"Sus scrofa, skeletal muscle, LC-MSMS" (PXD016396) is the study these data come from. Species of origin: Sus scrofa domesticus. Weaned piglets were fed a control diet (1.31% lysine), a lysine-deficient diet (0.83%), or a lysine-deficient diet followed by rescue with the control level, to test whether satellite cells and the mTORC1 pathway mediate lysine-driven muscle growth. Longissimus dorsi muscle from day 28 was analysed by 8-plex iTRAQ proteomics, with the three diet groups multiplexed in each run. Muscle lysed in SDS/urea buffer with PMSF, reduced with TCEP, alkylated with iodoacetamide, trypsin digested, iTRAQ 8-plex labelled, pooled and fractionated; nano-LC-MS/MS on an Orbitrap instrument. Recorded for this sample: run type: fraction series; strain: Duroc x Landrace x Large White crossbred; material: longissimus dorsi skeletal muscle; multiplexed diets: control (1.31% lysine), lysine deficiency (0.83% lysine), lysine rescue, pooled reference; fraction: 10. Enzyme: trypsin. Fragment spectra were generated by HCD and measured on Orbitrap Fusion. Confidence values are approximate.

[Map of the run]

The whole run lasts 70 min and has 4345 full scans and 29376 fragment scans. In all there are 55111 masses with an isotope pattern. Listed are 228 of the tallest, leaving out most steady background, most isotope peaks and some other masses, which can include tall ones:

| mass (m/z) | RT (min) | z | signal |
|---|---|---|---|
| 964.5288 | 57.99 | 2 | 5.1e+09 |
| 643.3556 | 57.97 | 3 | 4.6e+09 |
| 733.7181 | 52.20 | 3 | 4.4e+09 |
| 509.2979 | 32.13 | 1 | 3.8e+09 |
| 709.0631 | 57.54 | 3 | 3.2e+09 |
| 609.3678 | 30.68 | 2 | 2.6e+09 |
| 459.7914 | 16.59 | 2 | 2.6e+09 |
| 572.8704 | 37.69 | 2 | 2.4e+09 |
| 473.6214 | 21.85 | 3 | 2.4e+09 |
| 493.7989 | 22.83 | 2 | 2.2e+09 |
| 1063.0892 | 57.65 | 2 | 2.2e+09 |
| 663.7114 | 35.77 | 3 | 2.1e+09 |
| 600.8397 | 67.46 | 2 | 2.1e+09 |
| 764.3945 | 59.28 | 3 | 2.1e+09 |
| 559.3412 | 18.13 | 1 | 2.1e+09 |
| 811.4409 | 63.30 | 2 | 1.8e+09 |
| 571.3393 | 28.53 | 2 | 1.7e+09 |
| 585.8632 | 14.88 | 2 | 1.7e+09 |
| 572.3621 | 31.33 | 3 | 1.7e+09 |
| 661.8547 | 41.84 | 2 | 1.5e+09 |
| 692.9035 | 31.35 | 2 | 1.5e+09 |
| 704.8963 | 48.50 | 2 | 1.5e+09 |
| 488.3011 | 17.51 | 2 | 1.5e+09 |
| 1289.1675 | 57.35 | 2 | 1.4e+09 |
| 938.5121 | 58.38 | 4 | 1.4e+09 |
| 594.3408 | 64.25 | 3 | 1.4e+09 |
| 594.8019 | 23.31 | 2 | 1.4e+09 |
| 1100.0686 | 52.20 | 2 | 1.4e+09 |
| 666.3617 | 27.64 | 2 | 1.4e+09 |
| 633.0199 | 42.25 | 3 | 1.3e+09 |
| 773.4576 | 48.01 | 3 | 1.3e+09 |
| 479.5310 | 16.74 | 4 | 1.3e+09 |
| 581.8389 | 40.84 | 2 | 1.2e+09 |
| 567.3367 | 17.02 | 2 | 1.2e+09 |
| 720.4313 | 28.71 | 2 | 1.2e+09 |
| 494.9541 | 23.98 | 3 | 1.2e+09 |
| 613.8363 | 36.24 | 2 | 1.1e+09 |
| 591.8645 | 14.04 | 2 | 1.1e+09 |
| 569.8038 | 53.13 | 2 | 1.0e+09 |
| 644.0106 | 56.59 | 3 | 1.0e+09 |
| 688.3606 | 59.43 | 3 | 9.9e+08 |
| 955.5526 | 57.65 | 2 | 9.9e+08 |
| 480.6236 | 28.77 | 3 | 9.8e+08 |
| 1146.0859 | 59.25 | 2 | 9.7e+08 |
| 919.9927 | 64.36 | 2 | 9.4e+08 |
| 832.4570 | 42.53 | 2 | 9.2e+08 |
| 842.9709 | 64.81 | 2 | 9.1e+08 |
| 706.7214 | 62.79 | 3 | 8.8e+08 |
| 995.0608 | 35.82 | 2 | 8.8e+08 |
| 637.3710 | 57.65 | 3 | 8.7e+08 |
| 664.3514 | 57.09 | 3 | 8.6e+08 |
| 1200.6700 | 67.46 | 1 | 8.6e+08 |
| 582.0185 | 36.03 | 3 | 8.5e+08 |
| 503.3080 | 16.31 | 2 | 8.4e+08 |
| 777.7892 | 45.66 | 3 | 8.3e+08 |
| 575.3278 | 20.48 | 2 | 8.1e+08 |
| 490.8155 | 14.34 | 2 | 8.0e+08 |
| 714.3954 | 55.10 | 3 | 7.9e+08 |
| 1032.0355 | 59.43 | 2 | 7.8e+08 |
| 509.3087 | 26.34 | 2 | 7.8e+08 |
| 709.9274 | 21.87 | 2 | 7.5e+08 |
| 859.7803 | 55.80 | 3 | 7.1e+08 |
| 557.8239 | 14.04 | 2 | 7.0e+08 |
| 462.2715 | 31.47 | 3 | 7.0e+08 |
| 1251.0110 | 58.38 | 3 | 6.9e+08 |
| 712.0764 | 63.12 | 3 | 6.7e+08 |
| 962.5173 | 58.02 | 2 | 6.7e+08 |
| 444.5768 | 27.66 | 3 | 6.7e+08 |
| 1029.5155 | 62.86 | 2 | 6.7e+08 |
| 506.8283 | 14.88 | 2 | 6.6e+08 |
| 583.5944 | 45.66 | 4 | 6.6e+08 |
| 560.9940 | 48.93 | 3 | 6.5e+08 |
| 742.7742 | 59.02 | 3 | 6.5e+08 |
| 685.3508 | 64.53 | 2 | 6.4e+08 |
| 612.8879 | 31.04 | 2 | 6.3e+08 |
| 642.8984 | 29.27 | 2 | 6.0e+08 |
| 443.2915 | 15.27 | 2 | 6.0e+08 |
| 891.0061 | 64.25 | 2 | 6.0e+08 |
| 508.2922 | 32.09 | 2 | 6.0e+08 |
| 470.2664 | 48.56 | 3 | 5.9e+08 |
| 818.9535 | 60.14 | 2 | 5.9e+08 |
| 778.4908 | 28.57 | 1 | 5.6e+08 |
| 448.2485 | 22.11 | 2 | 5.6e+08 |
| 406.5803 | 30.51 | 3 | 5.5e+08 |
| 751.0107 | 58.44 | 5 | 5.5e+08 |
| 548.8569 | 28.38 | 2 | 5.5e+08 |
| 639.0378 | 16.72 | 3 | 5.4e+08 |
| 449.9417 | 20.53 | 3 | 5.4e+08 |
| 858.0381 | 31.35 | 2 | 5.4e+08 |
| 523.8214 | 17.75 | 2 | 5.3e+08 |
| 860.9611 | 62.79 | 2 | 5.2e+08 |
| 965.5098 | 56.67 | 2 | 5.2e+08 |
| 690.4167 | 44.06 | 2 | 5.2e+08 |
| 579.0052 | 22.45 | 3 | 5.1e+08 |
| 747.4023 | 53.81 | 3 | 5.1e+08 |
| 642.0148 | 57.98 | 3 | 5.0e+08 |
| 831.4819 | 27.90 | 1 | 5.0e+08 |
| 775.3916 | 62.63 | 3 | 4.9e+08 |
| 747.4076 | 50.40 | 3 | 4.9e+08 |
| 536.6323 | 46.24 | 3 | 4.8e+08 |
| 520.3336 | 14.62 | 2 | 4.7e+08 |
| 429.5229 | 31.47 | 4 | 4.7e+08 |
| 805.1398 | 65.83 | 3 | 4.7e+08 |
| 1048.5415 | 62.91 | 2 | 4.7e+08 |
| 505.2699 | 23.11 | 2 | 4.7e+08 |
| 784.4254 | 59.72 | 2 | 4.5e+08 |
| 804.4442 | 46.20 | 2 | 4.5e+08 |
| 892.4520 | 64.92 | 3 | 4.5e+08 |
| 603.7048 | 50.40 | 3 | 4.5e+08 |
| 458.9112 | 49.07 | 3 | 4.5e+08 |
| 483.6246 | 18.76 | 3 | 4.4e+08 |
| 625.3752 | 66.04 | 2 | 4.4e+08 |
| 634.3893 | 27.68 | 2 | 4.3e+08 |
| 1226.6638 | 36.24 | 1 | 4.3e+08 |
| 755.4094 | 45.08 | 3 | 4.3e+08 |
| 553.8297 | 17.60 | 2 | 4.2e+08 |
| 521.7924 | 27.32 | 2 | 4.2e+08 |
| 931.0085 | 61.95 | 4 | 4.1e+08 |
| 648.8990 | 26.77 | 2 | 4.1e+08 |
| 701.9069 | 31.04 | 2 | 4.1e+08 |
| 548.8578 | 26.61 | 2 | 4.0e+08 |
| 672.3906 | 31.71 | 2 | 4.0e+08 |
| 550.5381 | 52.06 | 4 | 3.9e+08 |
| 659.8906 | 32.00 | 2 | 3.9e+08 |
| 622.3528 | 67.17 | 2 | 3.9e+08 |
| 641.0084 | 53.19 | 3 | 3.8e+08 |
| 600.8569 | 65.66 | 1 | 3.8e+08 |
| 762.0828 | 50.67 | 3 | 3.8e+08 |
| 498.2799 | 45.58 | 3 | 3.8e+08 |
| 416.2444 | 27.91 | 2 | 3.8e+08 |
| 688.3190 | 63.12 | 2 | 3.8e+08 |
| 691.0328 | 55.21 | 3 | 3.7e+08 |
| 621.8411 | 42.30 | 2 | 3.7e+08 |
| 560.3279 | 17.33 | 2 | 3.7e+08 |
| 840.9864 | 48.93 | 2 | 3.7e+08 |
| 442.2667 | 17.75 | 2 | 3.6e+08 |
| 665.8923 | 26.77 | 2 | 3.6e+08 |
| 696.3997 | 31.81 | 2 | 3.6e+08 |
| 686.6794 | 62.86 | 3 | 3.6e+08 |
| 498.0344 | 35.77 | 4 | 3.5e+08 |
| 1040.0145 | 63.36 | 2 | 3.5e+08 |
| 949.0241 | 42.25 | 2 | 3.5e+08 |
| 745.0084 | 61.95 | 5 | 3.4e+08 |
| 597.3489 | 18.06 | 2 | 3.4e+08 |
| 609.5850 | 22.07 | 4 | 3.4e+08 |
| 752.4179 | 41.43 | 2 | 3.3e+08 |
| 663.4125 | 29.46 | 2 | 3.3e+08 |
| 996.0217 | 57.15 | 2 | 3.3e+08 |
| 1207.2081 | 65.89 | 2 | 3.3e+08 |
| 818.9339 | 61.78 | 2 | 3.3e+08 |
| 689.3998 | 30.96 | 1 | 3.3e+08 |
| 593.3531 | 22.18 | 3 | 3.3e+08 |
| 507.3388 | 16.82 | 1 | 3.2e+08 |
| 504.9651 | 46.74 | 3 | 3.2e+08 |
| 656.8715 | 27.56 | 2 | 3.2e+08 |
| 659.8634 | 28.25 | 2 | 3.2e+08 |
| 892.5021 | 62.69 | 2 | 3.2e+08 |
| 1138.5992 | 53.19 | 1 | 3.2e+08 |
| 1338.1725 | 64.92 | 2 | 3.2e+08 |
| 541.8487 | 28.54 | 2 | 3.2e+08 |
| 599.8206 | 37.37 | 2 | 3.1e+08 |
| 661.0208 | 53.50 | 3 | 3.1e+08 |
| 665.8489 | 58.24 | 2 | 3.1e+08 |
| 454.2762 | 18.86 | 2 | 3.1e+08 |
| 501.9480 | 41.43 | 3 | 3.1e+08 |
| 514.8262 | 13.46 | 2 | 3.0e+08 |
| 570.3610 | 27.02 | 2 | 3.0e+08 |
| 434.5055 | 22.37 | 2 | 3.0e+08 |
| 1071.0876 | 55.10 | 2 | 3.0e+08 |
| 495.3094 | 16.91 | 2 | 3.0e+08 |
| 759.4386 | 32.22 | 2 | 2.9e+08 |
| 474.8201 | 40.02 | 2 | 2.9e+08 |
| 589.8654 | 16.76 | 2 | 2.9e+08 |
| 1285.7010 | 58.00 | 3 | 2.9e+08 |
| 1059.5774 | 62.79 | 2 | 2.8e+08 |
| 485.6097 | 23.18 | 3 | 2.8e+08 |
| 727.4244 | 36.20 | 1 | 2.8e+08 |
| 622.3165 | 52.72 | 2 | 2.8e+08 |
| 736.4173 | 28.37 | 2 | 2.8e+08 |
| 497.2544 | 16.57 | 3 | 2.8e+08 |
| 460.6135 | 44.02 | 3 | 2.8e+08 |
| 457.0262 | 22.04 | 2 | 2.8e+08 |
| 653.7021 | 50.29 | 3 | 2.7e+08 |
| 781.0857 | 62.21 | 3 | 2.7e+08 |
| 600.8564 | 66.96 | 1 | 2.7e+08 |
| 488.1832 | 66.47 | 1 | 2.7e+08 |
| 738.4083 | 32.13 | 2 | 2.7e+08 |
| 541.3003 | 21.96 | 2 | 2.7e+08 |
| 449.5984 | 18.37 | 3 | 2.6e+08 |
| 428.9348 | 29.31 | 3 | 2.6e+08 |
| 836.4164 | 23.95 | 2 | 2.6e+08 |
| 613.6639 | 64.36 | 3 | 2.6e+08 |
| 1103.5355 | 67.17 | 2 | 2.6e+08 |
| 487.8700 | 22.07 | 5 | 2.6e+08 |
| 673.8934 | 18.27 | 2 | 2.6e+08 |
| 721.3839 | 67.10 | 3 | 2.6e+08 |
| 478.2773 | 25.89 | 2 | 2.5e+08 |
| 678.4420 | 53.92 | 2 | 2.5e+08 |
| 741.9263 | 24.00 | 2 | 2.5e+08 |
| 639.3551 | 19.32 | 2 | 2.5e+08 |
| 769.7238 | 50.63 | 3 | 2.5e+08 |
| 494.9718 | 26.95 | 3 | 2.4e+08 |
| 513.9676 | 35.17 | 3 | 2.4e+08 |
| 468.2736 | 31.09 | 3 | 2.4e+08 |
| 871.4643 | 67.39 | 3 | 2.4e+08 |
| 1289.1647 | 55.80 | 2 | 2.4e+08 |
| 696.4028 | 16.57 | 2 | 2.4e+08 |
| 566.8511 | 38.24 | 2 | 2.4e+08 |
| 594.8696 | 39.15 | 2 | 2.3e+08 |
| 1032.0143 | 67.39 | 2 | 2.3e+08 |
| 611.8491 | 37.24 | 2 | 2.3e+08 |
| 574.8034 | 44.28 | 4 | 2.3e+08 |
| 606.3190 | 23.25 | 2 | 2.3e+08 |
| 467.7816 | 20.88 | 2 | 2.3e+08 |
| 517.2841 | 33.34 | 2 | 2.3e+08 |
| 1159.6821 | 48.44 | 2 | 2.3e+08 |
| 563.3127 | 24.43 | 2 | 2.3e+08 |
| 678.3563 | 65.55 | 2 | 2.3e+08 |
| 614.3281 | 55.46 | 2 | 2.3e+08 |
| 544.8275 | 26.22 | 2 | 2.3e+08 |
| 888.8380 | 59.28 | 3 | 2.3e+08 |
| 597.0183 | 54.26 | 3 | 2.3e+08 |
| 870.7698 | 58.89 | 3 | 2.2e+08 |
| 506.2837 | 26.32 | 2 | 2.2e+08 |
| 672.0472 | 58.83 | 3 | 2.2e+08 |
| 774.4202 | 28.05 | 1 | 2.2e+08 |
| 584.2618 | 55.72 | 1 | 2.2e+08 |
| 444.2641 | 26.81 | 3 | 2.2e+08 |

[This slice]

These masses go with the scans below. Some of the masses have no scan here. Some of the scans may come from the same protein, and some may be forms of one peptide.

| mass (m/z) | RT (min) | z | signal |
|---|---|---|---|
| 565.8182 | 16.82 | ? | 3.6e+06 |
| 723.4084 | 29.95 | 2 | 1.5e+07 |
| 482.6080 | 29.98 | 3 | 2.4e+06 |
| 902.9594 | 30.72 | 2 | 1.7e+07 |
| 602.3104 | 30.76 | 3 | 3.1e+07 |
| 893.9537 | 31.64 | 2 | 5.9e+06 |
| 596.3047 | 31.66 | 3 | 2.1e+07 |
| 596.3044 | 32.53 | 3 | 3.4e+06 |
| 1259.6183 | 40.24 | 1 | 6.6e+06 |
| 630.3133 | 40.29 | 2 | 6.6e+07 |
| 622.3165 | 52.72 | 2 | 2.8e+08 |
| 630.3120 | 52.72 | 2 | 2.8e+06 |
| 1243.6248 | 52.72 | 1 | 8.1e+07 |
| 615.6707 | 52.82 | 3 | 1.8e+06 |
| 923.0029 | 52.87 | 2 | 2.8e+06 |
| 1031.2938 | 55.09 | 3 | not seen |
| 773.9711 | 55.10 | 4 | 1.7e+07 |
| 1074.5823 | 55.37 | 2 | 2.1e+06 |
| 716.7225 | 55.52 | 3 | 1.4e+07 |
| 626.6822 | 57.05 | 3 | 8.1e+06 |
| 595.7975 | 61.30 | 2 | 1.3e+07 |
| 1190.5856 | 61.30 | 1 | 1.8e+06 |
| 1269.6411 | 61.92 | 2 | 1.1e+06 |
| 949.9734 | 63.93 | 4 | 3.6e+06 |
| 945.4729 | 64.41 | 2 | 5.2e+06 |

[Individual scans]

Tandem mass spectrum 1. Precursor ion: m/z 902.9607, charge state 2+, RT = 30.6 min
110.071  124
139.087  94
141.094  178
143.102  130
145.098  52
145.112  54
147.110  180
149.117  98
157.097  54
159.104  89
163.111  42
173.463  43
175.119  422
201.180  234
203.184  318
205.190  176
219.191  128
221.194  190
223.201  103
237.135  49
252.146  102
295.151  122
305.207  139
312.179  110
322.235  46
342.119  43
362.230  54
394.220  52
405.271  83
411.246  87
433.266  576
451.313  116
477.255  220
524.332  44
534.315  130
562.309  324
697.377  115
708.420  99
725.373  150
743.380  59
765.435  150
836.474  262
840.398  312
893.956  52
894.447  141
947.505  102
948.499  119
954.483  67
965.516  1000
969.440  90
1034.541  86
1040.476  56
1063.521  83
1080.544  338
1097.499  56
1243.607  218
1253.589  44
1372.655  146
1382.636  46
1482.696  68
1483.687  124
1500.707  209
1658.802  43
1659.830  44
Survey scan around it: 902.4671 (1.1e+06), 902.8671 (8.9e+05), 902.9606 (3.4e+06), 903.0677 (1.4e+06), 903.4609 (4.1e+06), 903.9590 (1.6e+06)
Hits:
  (itraq8)-QEYDEAGPSIVHR | secure
Protein: Actin, alpha skeletal muscle (ACTA1, P68137)
Peaks accounted for:
110.071,Imm-H
175.119,y(1)
237.135,VH internal
295.151,y(2)-NH3
312.179,y(2)
394.220,y(3)-NH3
405.271,a(1)
411.246,y(3)
433.266,b(1)
524.332,y(4)
534.315,a(2)
562.309,b(2)
697.377,a(3)
708.420,y(6)
725.373,b(3)
765.435,y(7)
836.474,y(8)
840.398,b(4)
893.956,precursor-H2O²⁺
894.447,precursor-NH3²⁺
947.505,y(9)-H2O
948.499,y(9)-NH3
965.516,y(9)
969.440,b(5)
1040.476,b(6)
1063.521,y(10)-NH3
1080.544,y(10)
1097.499,b(7)
1243.607,y(11)
1372.655,y(12)

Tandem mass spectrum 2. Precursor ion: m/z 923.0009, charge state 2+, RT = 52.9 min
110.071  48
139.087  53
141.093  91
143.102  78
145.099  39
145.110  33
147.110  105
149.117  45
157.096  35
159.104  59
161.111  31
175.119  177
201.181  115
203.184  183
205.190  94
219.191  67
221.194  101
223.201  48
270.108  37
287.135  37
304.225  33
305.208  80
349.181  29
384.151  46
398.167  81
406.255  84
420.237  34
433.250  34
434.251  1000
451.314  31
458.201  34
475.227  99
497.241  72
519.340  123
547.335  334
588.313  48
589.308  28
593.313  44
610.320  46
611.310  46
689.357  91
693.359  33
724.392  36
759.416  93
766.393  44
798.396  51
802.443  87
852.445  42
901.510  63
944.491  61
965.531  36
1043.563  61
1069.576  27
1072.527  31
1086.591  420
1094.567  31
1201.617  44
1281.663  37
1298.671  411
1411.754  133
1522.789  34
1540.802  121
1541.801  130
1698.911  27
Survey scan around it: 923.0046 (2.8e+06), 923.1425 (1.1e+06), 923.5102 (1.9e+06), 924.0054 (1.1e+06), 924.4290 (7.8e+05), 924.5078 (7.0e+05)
Hits:
  (itraq8)-ELPDGQVITIGNER | secure
Protein: Actin, alpha skeletal muscle (ACTA1, P68137) (or a close relative)
Peaks accounted for:
175.119,y(1)
270.108,PDG internal
287.135,y(2)-NH3
398.167,PDGQ internal
406.255,a(1)
434.251,b(1)
458.201,y(4)-NH3
475.227,y(4)
519.340,a(2)
547.335,b(2)
588.313,y(5)
610.320,PDGQVI internal
689.357,y(6)
759.416,b(4)
802.443,y(7)
901.510,y(8)
944.491,b(6)
1043.563,b(7)
1069.576,y(10)-NH3
1086.591,y(10)
1201.617,y(11)
1298.671,y(12)
1411.754,y(13)

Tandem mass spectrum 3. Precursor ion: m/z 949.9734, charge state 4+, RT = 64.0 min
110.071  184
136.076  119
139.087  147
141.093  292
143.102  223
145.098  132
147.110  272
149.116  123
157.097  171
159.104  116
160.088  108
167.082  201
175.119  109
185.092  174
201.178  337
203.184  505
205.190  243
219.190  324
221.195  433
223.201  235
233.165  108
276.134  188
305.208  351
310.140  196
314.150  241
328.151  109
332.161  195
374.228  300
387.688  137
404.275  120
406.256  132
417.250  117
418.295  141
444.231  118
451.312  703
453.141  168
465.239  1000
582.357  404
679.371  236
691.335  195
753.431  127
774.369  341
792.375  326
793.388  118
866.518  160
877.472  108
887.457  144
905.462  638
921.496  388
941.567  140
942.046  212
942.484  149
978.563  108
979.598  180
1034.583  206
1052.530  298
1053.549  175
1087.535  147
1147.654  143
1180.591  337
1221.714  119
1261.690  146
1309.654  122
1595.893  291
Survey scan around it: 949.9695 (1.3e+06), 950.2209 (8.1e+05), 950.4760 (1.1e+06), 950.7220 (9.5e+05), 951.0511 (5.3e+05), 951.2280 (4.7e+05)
Hits:
  (itraq8)-C(cam)PETLFQPSFIGMESAGIHETTYNSIMK(itraq8) | probable
Protein: Actin, alpha skeletal muscle (ACTA1, P68137)
Peaks accounted for:
110.071,Imm-H
136.076,Imm-Y
305.208,intact tag
314.150,SIM-H2O internal
332.161,SIM internal
451.312,y(1)
465.239,b(1)
582.357,y(2)
691.335,b(3)
774.369,b(4)-H2O
792.375,b(4)
877.472,a(5)
887.457,b(5)-H2O
905.462,b(5)
1052.530,b(6)
1180.591,b(7)
1261.690,y(8)
Looks chimeric with: (itraq8)-TC(cam)ILEILNSTK(itraq8)/2 at m/z 950.55, with b(3) 679.371, y(4) 753.431, y(5) 866.518, b(5) 921.496, y(6) 979.598, b(6) 1034.583, b(7) 1147.654

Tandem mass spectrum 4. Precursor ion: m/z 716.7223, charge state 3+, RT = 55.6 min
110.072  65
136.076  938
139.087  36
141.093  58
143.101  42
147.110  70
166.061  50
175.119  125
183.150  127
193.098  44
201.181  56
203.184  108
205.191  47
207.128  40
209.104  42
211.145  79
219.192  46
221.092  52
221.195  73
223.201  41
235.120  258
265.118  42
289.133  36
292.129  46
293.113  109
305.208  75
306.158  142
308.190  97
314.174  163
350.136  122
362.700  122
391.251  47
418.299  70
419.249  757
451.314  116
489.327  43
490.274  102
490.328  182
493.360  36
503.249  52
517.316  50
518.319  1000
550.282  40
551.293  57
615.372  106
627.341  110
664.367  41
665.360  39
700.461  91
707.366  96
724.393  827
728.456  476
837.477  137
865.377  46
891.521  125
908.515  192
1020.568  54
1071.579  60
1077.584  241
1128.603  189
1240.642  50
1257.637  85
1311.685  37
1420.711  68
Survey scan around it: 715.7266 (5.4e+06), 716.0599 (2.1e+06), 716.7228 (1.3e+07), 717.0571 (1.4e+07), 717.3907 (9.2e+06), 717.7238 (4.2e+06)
Hits:
  (itraq8)-NVPIYEGYALPHAIMR | secure
Protein: Actin, alpha skeletal muscle (ACTA1, P68137)
Peaks accounted for:
110.072,Imm-H
136.076,Imm-Y
175.119,y(1)
183.150,PI-CO internal
193.098,GY-CO internal
209.104,HA internal
211.145,PI internal
221.092,GY internal
235.120,PH internal
265.118,YE-CO internal
289.133,y(2)-NH3
292.129,GYA internal
293.113,YE internal
306.158,y(2)
314.174,y(5)²⁺
350.136,YEG internal
362.700,y(6)²⁺
419.249,b(1)
490.274,y(4)
490.328,a(2)
503.249,PIYE internal
518.319,b(2)
550.282,PHAIM internal
615.372,b(3)
627.341,y(5)
700.461,a(4)
707.366,y(6)-NH3
724.393,y(6)
728.456,b(4)
837.477,y(7)
891.521,b(5)
908.515,y(8)
1020.568,b(6)
1071.579,y(9)
1077.584,b(7)
1128.603,y(10)
1240.642,b(8)
1257.637,y(11)
1311.685,b(9)
1420.711,y(12)

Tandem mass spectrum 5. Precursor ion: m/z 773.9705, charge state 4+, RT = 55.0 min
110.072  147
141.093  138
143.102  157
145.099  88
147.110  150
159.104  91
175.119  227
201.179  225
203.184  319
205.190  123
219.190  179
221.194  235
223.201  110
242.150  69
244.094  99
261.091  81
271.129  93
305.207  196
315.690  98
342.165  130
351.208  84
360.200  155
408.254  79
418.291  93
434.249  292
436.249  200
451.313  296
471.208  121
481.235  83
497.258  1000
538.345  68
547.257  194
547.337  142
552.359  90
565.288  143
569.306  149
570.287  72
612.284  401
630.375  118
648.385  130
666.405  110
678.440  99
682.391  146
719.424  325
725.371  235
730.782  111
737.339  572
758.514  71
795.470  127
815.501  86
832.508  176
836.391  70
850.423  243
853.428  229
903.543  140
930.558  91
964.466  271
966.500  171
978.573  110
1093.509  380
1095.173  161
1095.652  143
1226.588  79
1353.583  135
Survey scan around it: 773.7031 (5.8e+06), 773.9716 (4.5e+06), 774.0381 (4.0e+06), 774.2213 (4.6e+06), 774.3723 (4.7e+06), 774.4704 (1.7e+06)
Hits:
  (itraq8)-EITALAPSTMK(itraq8)IK(itraq8)IIAPPER picked at isotope +1 | secure
Protein: Actin, alpha skeletal muscle (ACTA1, P68137) (or a close relative)
Peaks accounted for:
175.119,y(1)
434.249,b(1)
481.235,y(4)-NH3
547.337,b(2)
569.306,y(5)
630.375,b(3)-H2O
648.385,b(3)
682.391,y(6)
719.424,b(4)
795.470,y(7)
815.501,y(17)³⁺
832.508,b(5)
903.543,b(6)
1095.173,y(14)²⁺

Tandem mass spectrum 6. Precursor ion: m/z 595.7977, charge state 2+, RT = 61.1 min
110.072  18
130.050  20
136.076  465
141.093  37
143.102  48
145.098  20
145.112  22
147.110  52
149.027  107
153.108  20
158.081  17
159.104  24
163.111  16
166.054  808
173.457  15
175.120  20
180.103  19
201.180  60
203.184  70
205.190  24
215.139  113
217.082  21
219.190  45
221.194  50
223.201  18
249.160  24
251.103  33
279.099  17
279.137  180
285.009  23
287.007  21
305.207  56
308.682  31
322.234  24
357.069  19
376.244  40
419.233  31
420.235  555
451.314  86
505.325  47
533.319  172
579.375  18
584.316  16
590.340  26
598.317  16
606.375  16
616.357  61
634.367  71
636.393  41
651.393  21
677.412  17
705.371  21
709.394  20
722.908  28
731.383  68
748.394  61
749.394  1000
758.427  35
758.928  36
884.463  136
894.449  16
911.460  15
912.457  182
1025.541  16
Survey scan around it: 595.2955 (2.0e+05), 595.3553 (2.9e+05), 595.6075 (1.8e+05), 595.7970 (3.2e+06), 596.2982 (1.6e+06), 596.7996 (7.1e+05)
Hits:
  (itraq8)-DLTDYLM(ox) | secure
Protein: Actin, alpha skeletal muscle (ACTA1, P68137) (or a close relative)
Peaks accounted for:
136.076,Imm-Y
166.054,y(1)
215.139,y(2)-CH4SO
217.082,TD internal
279.137,y(2)
420.235,b(1)
505.325,a(2)
533.319,b(2)
606.375,a(3)
616.357,b(3)-H2O
634.367,b(3)
731.383,b(4)-H2O
749.394,b(4)
884.463,a(5)
894.449,b(5)-H2O
912.457,b(5)
1025.541,b(6)

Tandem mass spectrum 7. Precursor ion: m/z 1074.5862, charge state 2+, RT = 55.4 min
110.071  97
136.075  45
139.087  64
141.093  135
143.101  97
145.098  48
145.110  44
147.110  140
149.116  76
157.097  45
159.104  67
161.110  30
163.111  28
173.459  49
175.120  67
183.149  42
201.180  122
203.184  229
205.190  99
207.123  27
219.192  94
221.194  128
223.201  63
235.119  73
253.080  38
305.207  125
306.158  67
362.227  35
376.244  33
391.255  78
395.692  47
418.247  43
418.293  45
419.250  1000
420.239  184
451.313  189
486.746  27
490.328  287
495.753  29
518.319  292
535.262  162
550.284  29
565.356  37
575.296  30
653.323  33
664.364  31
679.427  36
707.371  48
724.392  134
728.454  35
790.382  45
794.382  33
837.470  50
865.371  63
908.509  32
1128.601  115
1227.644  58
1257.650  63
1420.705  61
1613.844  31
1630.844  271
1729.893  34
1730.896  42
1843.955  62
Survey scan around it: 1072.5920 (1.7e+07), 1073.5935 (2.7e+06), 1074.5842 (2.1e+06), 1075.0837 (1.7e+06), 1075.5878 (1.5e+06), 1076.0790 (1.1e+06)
The same neutral mass as scan 4, at another charge and at about the same time. Shared peaks include that scan's y(1), y(2), y(6), y(7), y(8), y(10), y(11) and y(12).
Hits:
  (itraq8)-NVPIYEGYALPHAIMR | secure
Protein: Actin, alpha skeletal muscle (ACTA1, P68137)
Peaks accounted for:
110.071,Imm-H
136.075,Imm-Y
175.120,y(1)
207.123,PH-CO internal
235.119,PH internal
306.158,y(2)
391.255,a(1)
419.250,b(1)
490.328,a(2)
518.319,b(2)
707.371,y(6)-NH3
724.392,y(6)
728.454,b(4)
837.470,y(7)
908.509,y(8)
1128.601,y(10)
1257.650,y(11)
1420.705,y(12)
1613.844,y(14)-NH3
1630.844,y(14)
1729.893,b(13)
1730.896,b(13) isotope

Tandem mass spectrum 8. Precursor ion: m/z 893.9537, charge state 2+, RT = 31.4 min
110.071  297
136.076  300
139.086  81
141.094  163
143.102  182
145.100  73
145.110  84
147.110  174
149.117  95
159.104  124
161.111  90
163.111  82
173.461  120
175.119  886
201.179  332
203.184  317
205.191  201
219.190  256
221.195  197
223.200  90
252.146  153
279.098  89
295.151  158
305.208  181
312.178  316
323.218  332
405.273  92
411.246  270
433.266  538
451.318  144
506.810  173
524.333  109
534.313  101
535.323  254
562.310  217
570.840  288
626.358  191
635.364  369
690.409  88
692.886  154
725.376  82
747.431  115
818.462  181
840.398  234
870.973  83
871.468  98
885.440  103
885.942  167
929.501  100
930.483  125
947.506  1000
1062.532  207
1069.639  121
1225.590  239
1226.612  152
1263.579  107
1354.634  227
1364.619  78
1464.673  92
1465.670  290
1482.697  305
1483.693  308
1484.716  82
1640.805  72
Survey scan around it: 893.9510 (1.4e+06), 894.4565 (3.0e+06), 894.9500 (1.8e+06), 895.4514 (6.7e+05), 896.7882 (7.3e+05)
Against scan 1, this peptide measures about 18.01 Da lighter. The peaks in common include that scan's b(1), b(2), b(3), b(4), y(1), y(2), y(3) and y(4). Shifted by that mass: scan 1's y(6) to 690.409, y(7) to 747.431, y(8) to 818.462, y(9) to 947.506, y(10) to 1062.532.
Hits:
  (itraq8)-QEYDEAGPS(-h2o)IVHR | probable
Protein: Actin, alpha skeletal muscle (ACTA1, P68137)
Peaks accounted for:
110.071,Imm-H
136.076,Imm-Y
175.119,y(1)
279.098,YD internal
295.151,y(2)-NH3
312.178,y(2)
405.273,a(1)
411.246,y(3)
433.266,b(1)
524.333,y(4)
534.313,a(2)
562.310,b(2)
690.409,y(6)
725.376,b(3)
747.431,y(7)
818.462,y(8)
840.398,b(4)
885.440,precursor-NH3²⁺
885.942,precursor-NH3²⁺ isotope
929.501,y(9)-H2O
930.483,y(9)-NH3
947.506,y(9)
1062.532,y(10)
1225.590,y(11)
1263.579,b(9)
1354.634,y(12)

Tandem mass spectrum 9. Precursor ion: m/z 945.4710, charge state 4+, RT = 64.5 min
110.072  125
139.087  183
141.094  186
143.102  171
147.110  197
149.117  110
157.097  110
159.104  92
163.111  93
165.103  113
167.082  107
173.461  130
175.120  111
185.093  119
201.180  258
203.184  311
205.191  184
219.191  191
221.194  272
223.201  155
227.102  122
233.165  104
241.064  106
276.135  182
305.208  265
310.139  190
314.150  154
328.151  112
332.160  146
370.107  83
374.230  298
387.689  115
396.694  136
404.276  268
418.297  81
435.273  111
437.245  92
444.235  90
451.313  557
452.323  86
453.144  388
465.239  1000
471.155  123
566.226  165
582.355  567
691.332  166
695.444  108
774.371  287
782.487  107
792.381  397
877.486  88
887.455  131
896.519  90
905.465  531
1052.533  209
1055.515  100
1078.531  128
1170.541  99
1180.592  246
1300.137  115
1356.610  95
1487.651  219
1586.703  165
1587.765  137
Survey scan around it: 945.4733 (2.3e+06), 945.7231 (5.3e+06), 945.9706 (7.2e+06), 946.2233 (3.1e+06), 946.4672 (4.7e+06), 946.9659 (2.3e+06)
Hits:
  (itraq8)-C(cam)PETLFQPSFIGME(-h2o)SAGIHETTYNSIMK(itraq8) | outside chance
  (itraq8)-C(cam)PETLFQPSFIGMESAGIHE(-h2o)TTYNSIMK(itraq8) | outside chance
  (itraq8)-C(cam)PETLFQPSFIGMES(-h2o)AGIHETTYNSIMK(itraq8) | outside chance
The site of the modification is ambiguous.
Protein: Actin, alpha skeletal muscle (ACTA1, P68137), if the peptide is right
Fragments explained for the first candidate:
110.072,Imm-H
310.139,PET-H2O internal
314.150,PSF-H2O internal
328.151,PET internal
332.160,PSF internal
437.245,a(1)
451.313,y(1)
465.239,b(1)
582.355,y(2)
691.332,b(3)
695.444,y(3)
774.371,b(4)-H2O
792.381,b(4)
887.455,b(5)-H2O
896.519,y(5)
905.465,b(5)
1052.533,b(6)
1180.592,b(7)
1300.137,y(21)²⁺

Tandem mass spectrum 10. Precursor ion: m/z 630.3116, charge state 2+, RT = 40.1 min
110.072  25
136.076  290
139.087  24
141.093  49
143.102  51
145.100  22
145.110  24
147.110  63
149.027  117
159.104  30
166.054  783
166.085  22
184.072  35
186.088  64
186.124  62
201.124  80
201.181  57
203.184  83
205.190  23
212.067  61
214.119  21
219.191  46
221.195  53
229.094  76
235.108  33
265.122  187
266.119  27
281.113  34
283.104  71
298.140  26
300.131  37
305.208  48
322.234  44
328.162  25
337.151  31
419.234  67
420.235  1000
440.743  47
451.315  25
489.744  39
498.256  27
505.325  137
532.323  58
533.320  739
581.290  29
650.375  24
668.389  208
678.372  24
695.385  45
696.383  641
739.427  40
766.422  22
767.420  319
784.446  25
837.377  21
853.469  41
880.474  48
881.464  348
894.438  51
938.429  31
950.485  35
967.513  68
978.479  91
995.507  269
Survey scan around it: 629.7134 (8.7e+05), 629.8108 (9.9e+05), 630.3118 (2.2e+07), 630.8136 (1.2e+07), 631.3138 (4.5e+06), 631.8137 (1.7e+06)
Hits:
  (itraq8)-DLYANNVM(ox) | secure
Protein: Actin, alpha skeletal muscle (ACTA1, P68137)
Peaks accounted for:
136.076,Imm-Y
166.054,y(1)
186.088,AN internal
186.124,NV-CO internal
201.124,y(2)-CH4SO
214.119,NV internal
229.094,NN internal
235.108,YA internal
265.122,y(2)
300.131,ANN internal
328.162,NNV internal
420.235,b(1)
505.325,a(2)
533.320,b(2)
668.389,a(3)
678.372,b(3)-H2O
696.383,b(3)
739.427,a(4)
767.420,b(4)
853.469,a(5)
881.464,b(5)
967.513,a(6)
978.479,b(6)-NH3
995.507,b(6)

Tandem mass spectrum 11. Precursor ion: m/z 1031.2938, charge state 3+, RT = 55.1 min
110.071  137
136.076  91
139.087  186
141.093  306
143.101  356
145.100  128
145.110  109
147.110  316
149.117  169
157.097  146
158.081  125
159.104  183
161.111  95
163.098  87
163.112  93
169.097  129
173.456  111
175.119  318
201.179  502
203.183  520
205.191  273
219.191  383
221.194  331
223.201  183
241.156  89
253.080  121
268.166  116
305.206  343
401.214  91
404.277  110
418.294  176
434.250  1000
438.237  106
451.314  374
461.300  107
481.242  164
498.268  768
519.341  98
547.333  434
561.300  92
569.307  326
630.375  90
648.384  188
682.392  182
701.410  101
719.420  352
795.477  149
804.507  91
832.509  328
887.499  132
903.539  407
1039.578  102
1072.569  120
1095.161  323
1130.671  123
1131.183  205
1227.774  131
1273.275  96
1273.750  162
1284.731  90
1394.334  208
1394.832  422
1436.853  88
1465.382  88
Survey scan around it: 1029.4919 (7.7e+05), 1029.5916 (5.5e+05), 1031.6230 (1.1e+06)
Hits:
  (itraq8)-EITALAPSTMK(itraq8)IK(itraq8)IIAPPER | secure
Protein: Actin, alpha skeletal muscle (ACTA1, P68137) (or a close relative)
Peaks accounted for:
169.097,AP internal
175.119,y(1)
401.214,y(3)
434.250,b(1)
481.242,y(4)-NH3
498.268,y(4)
519.341,a(2)
547.333,b(2)
569.307,y(5)
630.375,b(3)-H2O
648.384,b(3)
682.392,y(6)
701.410,b(4)-H2O
719.420,b(4)
795.477,y(7)
832.509,b(5)
903.539,b(6)
1095.161,y(14)²⁺
1130.671,y(15)²⁺
1131.183,y(15)²⁺ isotope
1227.774,y(8)
1273.275,y(18)²⁺

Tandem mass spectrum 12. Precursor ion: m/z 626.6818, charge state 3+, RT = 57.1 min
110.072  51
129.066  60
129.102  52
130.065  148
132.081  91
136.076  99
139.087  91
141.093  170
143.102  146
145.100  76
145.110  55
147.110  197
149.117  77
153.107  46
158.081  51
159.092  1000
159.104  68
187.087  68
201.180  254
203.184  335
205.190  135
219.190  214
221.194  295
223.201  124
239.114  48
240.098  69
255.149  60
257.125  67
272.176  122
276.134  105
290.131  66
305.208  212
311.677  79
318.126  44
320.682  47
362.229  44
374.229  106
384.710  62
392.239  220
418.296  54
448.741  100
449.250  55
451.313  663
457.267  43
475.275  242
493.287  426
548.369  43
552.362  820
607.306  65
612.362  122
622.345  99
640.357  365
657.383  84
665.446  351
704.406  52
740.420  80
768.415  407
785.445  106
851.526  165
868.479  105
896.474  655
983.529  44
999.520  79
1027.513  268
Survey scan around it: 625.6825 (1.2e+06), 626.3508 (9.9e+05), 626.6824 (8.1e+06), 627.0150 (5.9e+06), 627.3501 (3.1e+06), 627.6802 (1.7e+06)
Hits:
  (itraq8)-STFQQMWITK(itraq8) | secure
Protein: Actin, alpha skeletal muscle (ACTA1, P68137)
Peaks accounted for:
159.092,Imm-W
257.125,QQ internal
276.134,FQ internal
290.131,MW-CO internal
318.126,MW internal
392.239,b(1)
451.313,y(1)
475.275,b(2)-H2O
493.287,b(2)
552.362,y(2)
612.362,a(3)
622.345,b(3)-H2O
640.357,b(3)
665.446,y(3)
740.420,a(4)
768.415,b(4)
851.526,y(4)
868.479,a(5)
896.474,b(5)
999.520,a(6)
1027.513,b(6)

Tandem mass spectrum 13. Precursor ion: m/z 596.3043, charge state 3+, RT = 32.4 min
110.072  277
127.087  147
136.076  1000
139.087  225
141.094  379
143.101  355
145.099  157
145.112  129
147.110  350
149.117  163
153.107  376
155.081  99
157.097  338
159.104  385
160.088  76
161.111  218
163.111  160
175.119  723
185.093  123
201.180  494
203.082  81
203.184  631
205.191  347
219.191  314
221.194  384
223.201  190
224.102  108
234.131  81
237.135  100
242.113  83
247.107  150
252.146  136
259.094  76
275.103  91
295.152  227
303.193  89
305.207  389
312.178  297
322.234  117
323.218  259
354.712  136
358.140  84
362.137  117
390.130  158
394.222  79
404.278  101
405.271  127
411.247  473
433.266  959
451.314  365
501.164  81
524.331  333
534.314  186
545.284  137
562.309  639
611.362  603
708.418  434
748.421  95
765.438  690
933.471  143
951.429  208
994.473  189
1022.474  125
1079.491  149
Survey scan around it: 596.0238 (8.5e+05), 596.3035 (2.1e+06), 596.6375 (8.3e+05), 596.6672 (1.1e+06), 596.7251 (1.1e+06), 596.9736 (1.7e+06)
Hits:
  (itraq8)-QEYD(-h2o)EAGPSIVHR | uncertain
  (itraq8)-QEYDE(-h2o)AGPSIVHR | uncertain
The site of the modification is ambiguous.
Protein: Actin, alpha skeletal muscle (ACTA1, P68137)
Fragments explained for the first candidate:
110.072,Imm-H
127.087,GP-CO internal
136.076,Imm-Y
155.081,GP internal
157.097,PS-CO internal
175.119,y(1)
185.093,PS internal
224.102,GPS-H2O internal
237.135,VH internal
242.113,GPS internal
295.152,y(2)-NH3
312.178,y(2)
354.712,y(6)²⁺
390.130,EYD(-h2o) internal
394.222,y(3)-NH3
405.271,a(1)
411.247,y(3)
433.266,b(1)
524.331,y(4)
534.314,a(2)
545.284,b(2)-NH3
562.309,b(2)
611.362,y(5)
708.418,y(6)
765.438,y(7)
951.429,b(5)
994.473,a(6)
1022.474,b(6)
1079.491,b(7)

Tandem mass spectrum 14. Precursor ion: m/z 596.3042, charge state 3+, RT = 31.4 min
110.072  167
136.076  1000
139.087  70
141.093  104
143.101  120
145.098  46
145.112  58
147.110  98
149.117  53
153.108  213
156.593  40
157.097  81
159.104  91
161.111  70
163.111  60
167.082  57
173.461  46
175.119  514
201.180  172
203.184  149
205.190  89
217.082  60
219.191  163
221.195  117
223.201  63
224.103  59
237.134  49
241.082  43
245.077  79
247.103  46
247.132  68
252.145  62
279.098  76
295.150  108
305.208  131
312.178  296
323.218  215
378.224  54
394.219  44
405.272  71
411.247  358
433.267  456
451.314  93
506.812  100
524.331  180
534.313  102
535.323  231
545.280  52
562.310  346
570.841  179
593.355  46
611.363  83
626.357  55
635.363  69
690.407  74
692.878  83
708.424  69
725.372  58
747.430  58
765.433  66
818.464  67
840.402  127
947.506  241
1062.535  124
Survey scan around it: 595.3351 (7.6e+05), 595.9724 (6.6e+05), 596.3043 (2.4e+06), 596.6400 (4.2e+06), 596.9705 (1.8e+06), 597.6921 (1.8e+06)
Same neutral mass as scan 8, in a different charge state and at about the same time. A modification may sit on another residue here, which would move the fragments between the two sites. Recurring here: scan 8's b(3), b(4), y(1), y(2), y(3), y(4), y(9) and y(10).
Hits:
  (itraq8)-QEYDE(-h2o)AGPSIVHR | uncertain
  (itraq8)-QEYDEAGPS(-h2o)IVHR | outside chance
The site of the modification is ambiguous.
Protein: Actin, alpha skeletal muscle (ACTA1, P68137), if the peptide is right
Fragments explained for the first candidate:
110.072,Imm-H
136.076,Imm-Y
156.593,y(2)²⁺
175.119,y(1)
237.134,VH internal
279.098,YD internal
295.150,y(2)-NH3
312.178,y(2)
394.219,y(3)-NH3
411.247,y(3)
433.267,b(1)
524.331,y(4)
562.310,b(2)
593.355,y(5)-H2O
611.363,y(5)
690.407,y(6)-H2O
725.372,b(3)
747.430,y(7)-H2O
765.433,y(7)
818.464,y(8)-H2O
840.402,b(4)
947.506,y(9)
1062.535,y(10)

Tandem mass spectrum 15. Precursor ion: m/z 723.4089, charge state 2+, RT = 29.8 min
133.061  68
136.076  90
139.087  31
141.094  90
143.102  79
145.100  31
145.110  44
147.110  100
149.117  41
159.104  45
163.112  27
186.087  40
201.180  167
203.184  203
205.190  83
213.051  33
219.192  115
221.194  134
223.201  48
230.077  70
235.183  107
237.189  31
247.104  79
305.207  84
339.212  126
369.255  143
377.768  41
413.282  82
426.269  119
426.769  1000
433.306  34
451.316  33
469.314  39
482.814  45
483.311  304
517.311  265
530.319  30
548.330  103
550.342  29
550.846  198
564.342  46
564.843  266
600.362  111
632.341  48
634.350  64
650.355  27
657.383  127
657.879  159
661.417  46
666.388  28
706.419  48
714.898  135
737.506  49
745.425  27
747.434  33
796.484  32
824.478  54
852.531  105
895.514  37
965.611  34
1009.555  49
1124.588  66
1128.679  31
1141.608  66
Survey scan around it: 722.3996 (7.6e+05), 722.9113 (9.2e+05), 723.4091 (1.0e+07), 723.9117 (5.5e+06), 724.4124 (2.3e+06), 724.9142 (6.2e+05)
Hits:
  (itraq8)-K(itraq8)DLYANN | secure
Protein: Actin, alpha skeletal muscle (ACTA1, P68137)
Peaks accounted for:
133.061,y(1)
136.076,Imm-Y
230.077,y(2)-NH3
247.104,y(2)
564.843,b(4)²⁺
600.362,b(5)²⁺
657.383,b(6)²⁺
657.879,b(6)²⁺ isotope
714.898,precursor-NH3²⁺
737.506,b(1)
852.531,b(2)
965.611,b(3)
1128.679,b(4)

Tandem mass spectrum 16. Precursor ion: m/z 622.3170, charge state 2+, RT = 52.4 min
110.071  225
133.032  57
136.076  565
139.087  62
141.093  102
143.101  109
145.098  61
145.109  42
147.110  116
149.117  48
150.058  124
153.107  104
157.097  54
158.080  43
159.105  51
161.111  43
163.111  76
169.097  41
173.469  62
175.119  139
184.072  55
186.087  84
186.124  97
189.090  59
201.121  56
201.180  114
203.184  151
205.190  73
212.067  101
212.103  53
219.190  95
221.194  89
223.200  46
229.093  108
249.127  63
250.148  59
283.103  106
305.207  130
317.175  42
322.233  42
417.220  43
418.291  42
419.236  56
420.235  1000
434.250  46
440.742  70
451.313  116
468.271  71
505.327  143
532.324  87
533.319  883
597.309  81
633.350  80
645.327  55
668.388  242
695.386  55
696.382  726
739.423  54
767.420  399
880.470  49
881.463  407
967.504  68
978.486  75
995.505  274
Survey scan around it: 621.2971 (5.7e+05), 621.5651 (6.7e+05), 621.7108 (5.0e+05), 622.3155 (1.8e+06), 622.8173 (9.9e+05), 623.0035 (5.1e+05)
Relative to scan 10, the neutral mass is about 15.99 Da lighter. Shared peaks include that scan's b(1), b(2), b(3), b(4), b(5) and b(6). Moved by the same mass: that scan's y(2) to 249.127.
Hits:
  (itraq8)-DLYANNVM | secure
Protein: Actin, alpha skeletal muscle (ACTA1, P68137)
Peaks accounted for:
136.076,Imm-Y
150.058,y(1)
186.087,AN internal
229.093,NN internal
249.127,y(2)
420.235,b(1)
505.327,a(2)
533.319,b(2)
668.388,a(3)
696.382,b(3)
739.423,a(4)
767.420,b(4)
881.463,b(5)
967.504,a(6)
978.486,b(6)-NH3
995.505,b(6)

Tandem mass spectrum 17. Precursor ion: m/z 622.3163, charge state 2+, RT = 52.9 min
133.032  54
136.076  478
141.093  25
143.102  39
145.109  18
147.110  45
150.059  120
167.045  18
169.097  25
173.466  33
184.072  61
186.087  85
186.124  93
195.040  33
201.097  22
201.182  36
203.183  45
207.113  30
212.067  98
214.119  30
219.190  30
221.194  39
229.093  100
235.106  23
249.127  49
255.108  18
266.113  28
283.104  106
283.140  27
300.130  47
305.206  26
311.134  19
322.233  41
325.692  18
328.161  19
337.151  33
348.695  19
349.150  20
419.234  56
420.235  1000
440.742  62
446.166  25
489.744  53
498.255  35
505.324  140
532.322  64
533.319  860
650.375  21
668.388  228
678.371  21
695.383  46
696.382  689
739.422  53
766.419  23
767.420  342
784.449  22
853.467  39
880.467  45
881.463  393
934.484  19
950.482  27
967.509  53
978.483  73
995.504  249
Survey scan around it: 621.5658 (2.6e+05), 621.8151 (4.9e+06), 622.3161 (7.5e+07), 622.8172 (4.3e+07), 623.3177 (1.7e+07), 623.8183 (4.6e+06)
The same precursor as scan 16. Shared peaks include scan 16's b(1), b(2), b(3), b(4), b(5), b(6), y(1) and y(2).
Hits:
  (itraq8)-DLYANNVM | secure
Protein: Actin, alpha skeletal muscle (ACTA1, P68137)
Peaks accounted for:
136.076,Imm-Y
150.059,y(1)
186.087,AN internal
186.124,NV-CO internal
201.097,NN-CO internal
207.113,YA-CO internal
214.119,NV internal
229.093,NN internal
235.106,YA internal
249.127,y(2)
300.130,ANN internal
328.161,NNV internal
349.150,YAN internal
420.235,b(1)
505.324,a(2)
533.319,b(2)
668.388,a(3)
678.371,b(3)-H2O
696.382,b(3)
739.422,a(4)
767.420,b(4)
853.467,a(5)
881.463,b(5)
967.509,a(6)
978.483,b(6)-NH3
995.504,b(6)

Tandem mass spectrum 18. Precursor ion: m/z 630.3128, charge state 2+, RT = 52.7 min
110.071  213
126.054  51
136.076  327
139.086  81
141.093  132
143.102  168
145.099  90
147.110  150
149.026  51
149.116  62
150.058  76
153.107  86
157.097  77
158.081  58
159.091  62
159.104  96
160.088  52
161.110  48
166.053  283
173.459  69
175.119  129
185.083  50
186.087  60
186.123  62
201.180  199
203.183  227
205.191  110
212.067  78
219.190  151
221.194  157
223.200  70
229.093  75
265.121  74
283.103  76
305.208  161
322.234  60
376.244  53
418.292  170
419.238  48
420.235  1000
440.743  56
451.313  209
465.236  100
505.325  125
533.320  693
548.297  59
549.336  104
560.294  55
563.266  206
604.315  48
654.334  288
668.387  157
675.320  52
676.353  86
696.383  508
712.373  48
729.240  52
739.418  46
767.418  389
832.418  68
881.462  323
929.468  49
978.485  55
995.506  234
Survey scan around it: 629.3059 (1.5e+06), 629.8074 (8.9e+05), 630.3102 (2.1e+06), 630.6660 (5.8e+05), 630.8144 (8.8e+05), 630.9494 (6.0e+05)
Same precursor as scan 10, but 13 min later. Shared peaks include scan 10's b(1), b(2), b(3), b(4), b(5), b(6), y(1) and y(2).
Hits:
  (itraq8)-DLYANNVM(ox) | secure
Protein: Actin, alpha skeletal muscle (ACTA1, P68137)
Peaks accounted for:
136.076,Imm-Y
166.053,y(1)
186.087,AN internal
229.093,NN internal
265.121,y(2)
420.235,b(1)
505.325,a(2)
533.320,b(2)
668.387,a(3)
696.383,b(3)
767.418,b(4)
881.462,b(5)
978.485,b(6)-NH3
995.506,b(6)

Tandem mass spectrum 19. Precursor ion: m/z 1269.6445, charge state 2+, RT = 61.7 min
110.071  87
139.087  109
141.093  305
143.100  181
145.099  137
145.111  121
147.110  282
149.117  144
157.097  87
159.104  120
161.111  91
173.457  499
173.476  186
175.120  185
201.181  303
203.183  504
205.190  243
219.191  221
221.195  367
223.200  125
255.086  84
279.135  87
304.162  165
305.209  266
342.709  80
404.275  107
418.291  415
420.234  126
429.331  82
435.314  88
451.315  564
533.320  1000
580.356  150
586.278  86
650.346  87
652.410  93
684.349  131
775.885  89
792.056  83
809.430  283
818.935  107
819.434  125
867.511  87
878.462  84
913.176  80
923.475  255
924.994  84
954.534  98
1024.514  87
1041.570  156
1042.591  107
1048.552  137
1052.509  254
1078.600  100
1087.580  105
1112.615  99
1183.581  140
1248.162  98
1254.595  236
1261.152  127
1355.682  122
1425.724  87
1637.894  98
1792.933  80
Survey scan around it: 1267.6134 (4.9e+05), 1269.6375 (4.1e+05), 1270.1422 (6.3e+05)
Hits:
  (itraq8)-LDFENEMATAASSSSLEK(itraq8) | secure
Protein: Actin, alpha skeletal muscle (ACTA1, P68137)
Peaks accounted for:
305.209,intact tag
418.291,b(1)
451.315,y(1)
533.320,b(2)
580.356,y(2)
809.430,b(4)
867.511,y(5)
923.475,b(5)
954.534,y(6)
1024.514,a(6)
1041.570,y(7)
1052.509,b(6)
1112.615,y(8)
1183.581,b(7)
1254.595,b(8)
1261.152,precursor-NH3²⁺

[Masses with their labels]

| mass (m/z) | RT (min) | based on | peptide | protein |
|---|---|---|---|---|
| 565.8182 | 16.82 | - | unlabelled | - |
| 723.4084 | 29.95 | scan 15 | (itraq8)-K(itraq8)DLYANN | ACTA1 |
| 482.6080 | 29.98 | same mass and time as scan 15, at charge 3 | (itraq8)-K(itraq8)DLYANN | ACTA1 |
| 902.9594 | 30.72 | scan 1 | (itraq8)-QEYDEAGPSIVHR | ACTA1 |
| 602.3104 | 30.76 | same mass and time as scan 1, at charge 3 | (itraq8)-QEYDEAGPSIVHR | ACTA1 |
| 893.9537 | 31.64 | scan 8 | (itraq8)-QEYDEAGPS(-h2o)IVHR | ACTA1 |
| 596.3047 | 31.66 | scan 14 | (itraq8)-QEYDE(-h2o)AGPSIVHR (uncertain) | ACTA1, if the peptide is right |
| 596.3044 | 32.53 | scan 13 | (itraq8)-QEYD(-h2o)EAGPSIVHR (site uncertain) | ACTA1 |
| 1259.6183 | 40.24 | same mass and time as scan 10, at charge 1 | (itraq8)-DLYANNVM(ox) | ACTA1 |
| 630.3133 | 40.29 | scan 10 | (itraq8)-DLYANNVM(ox) | ACTA1 |
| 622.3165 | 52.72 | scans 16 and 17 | (itraq8)-DLYANNVM | ACTA1 |
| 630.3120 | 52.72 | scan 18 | (itraq8)-DLYANNVM(ox) | ACTA1 |
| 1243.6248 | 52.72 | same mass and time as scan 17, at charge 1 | (itraq8)-DLYANNVM | ACTA1 |
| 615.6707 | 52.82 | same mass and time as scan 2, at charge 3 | (itraq8)-ELPDGQVITIGNER | ACTA1 (or a close relative) |
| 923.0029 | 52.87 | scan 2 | (itraq8)-ELPDGQVITIGNER | ACTA1 (or a close relative) |
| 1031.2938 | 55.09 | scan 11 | (itraq8)-EITALAPSTMK(itraq8)IK(itraq8)IIAPPER | ACTA1 (or a close relative) |
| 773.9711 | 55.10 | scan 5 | (itraq8)-EITALAPSTMK(itraq8)IK(itraq8)IIAPPER picked at isotope +1 | ACTA1 (or a close relative) |
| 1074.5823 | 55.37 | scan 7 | (itraq8)-NVPIYEGYALPHAIMR | ACTA1 |
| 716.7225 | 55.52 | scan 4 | (itraq8)-NVPIYEGYALPHAIMR | ACTA1 |
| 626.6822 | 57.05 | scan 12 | (itraq8)-STFQQMWITK(itraq8) | ACTA1 |
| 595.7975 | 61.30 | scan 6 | (itraq8)-DLTDYLM(ox) | ACTA1 (or a close relative) |
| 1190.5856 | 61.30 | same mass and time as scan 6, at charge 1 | (itraq8)-DLTDYLM(ox) | ACTA1 (or a close relative) |
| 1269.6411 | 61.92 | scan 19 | (itraq8)-LDFENEMATAASSSSLEK(itraq8) | ACTA1 |
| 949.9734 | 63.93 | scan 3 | (itraq8)-C(cam)PETLFQPSFIGMESAGIHETTYNSIMK(itraq8) | ACTA1 |
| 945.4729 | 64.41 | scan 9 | (itraq8)-C(cam)PETLFQPSFIGME(-h2o)SAGIHETTYNSIMK(itraq8) (only a guess) | ACTA1, if the peptide is right |

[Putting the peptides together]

- Scans 1, 2, 3, 4, 5, 6, 7, 8, 10, 11, 12, 13, 15, 16, 17, 18 and 19: 10 peptides of Actin, alpha skeletal muscle (ACTA1, P68137). These scans cover residues 164-179, 186-192, 223-240, 243-256, 259-286, 293-301, 318-337 and 352-374 of its 377 residues. 3 of the peptides could also come from a close relative. Scans 9 and 14 may belong here too.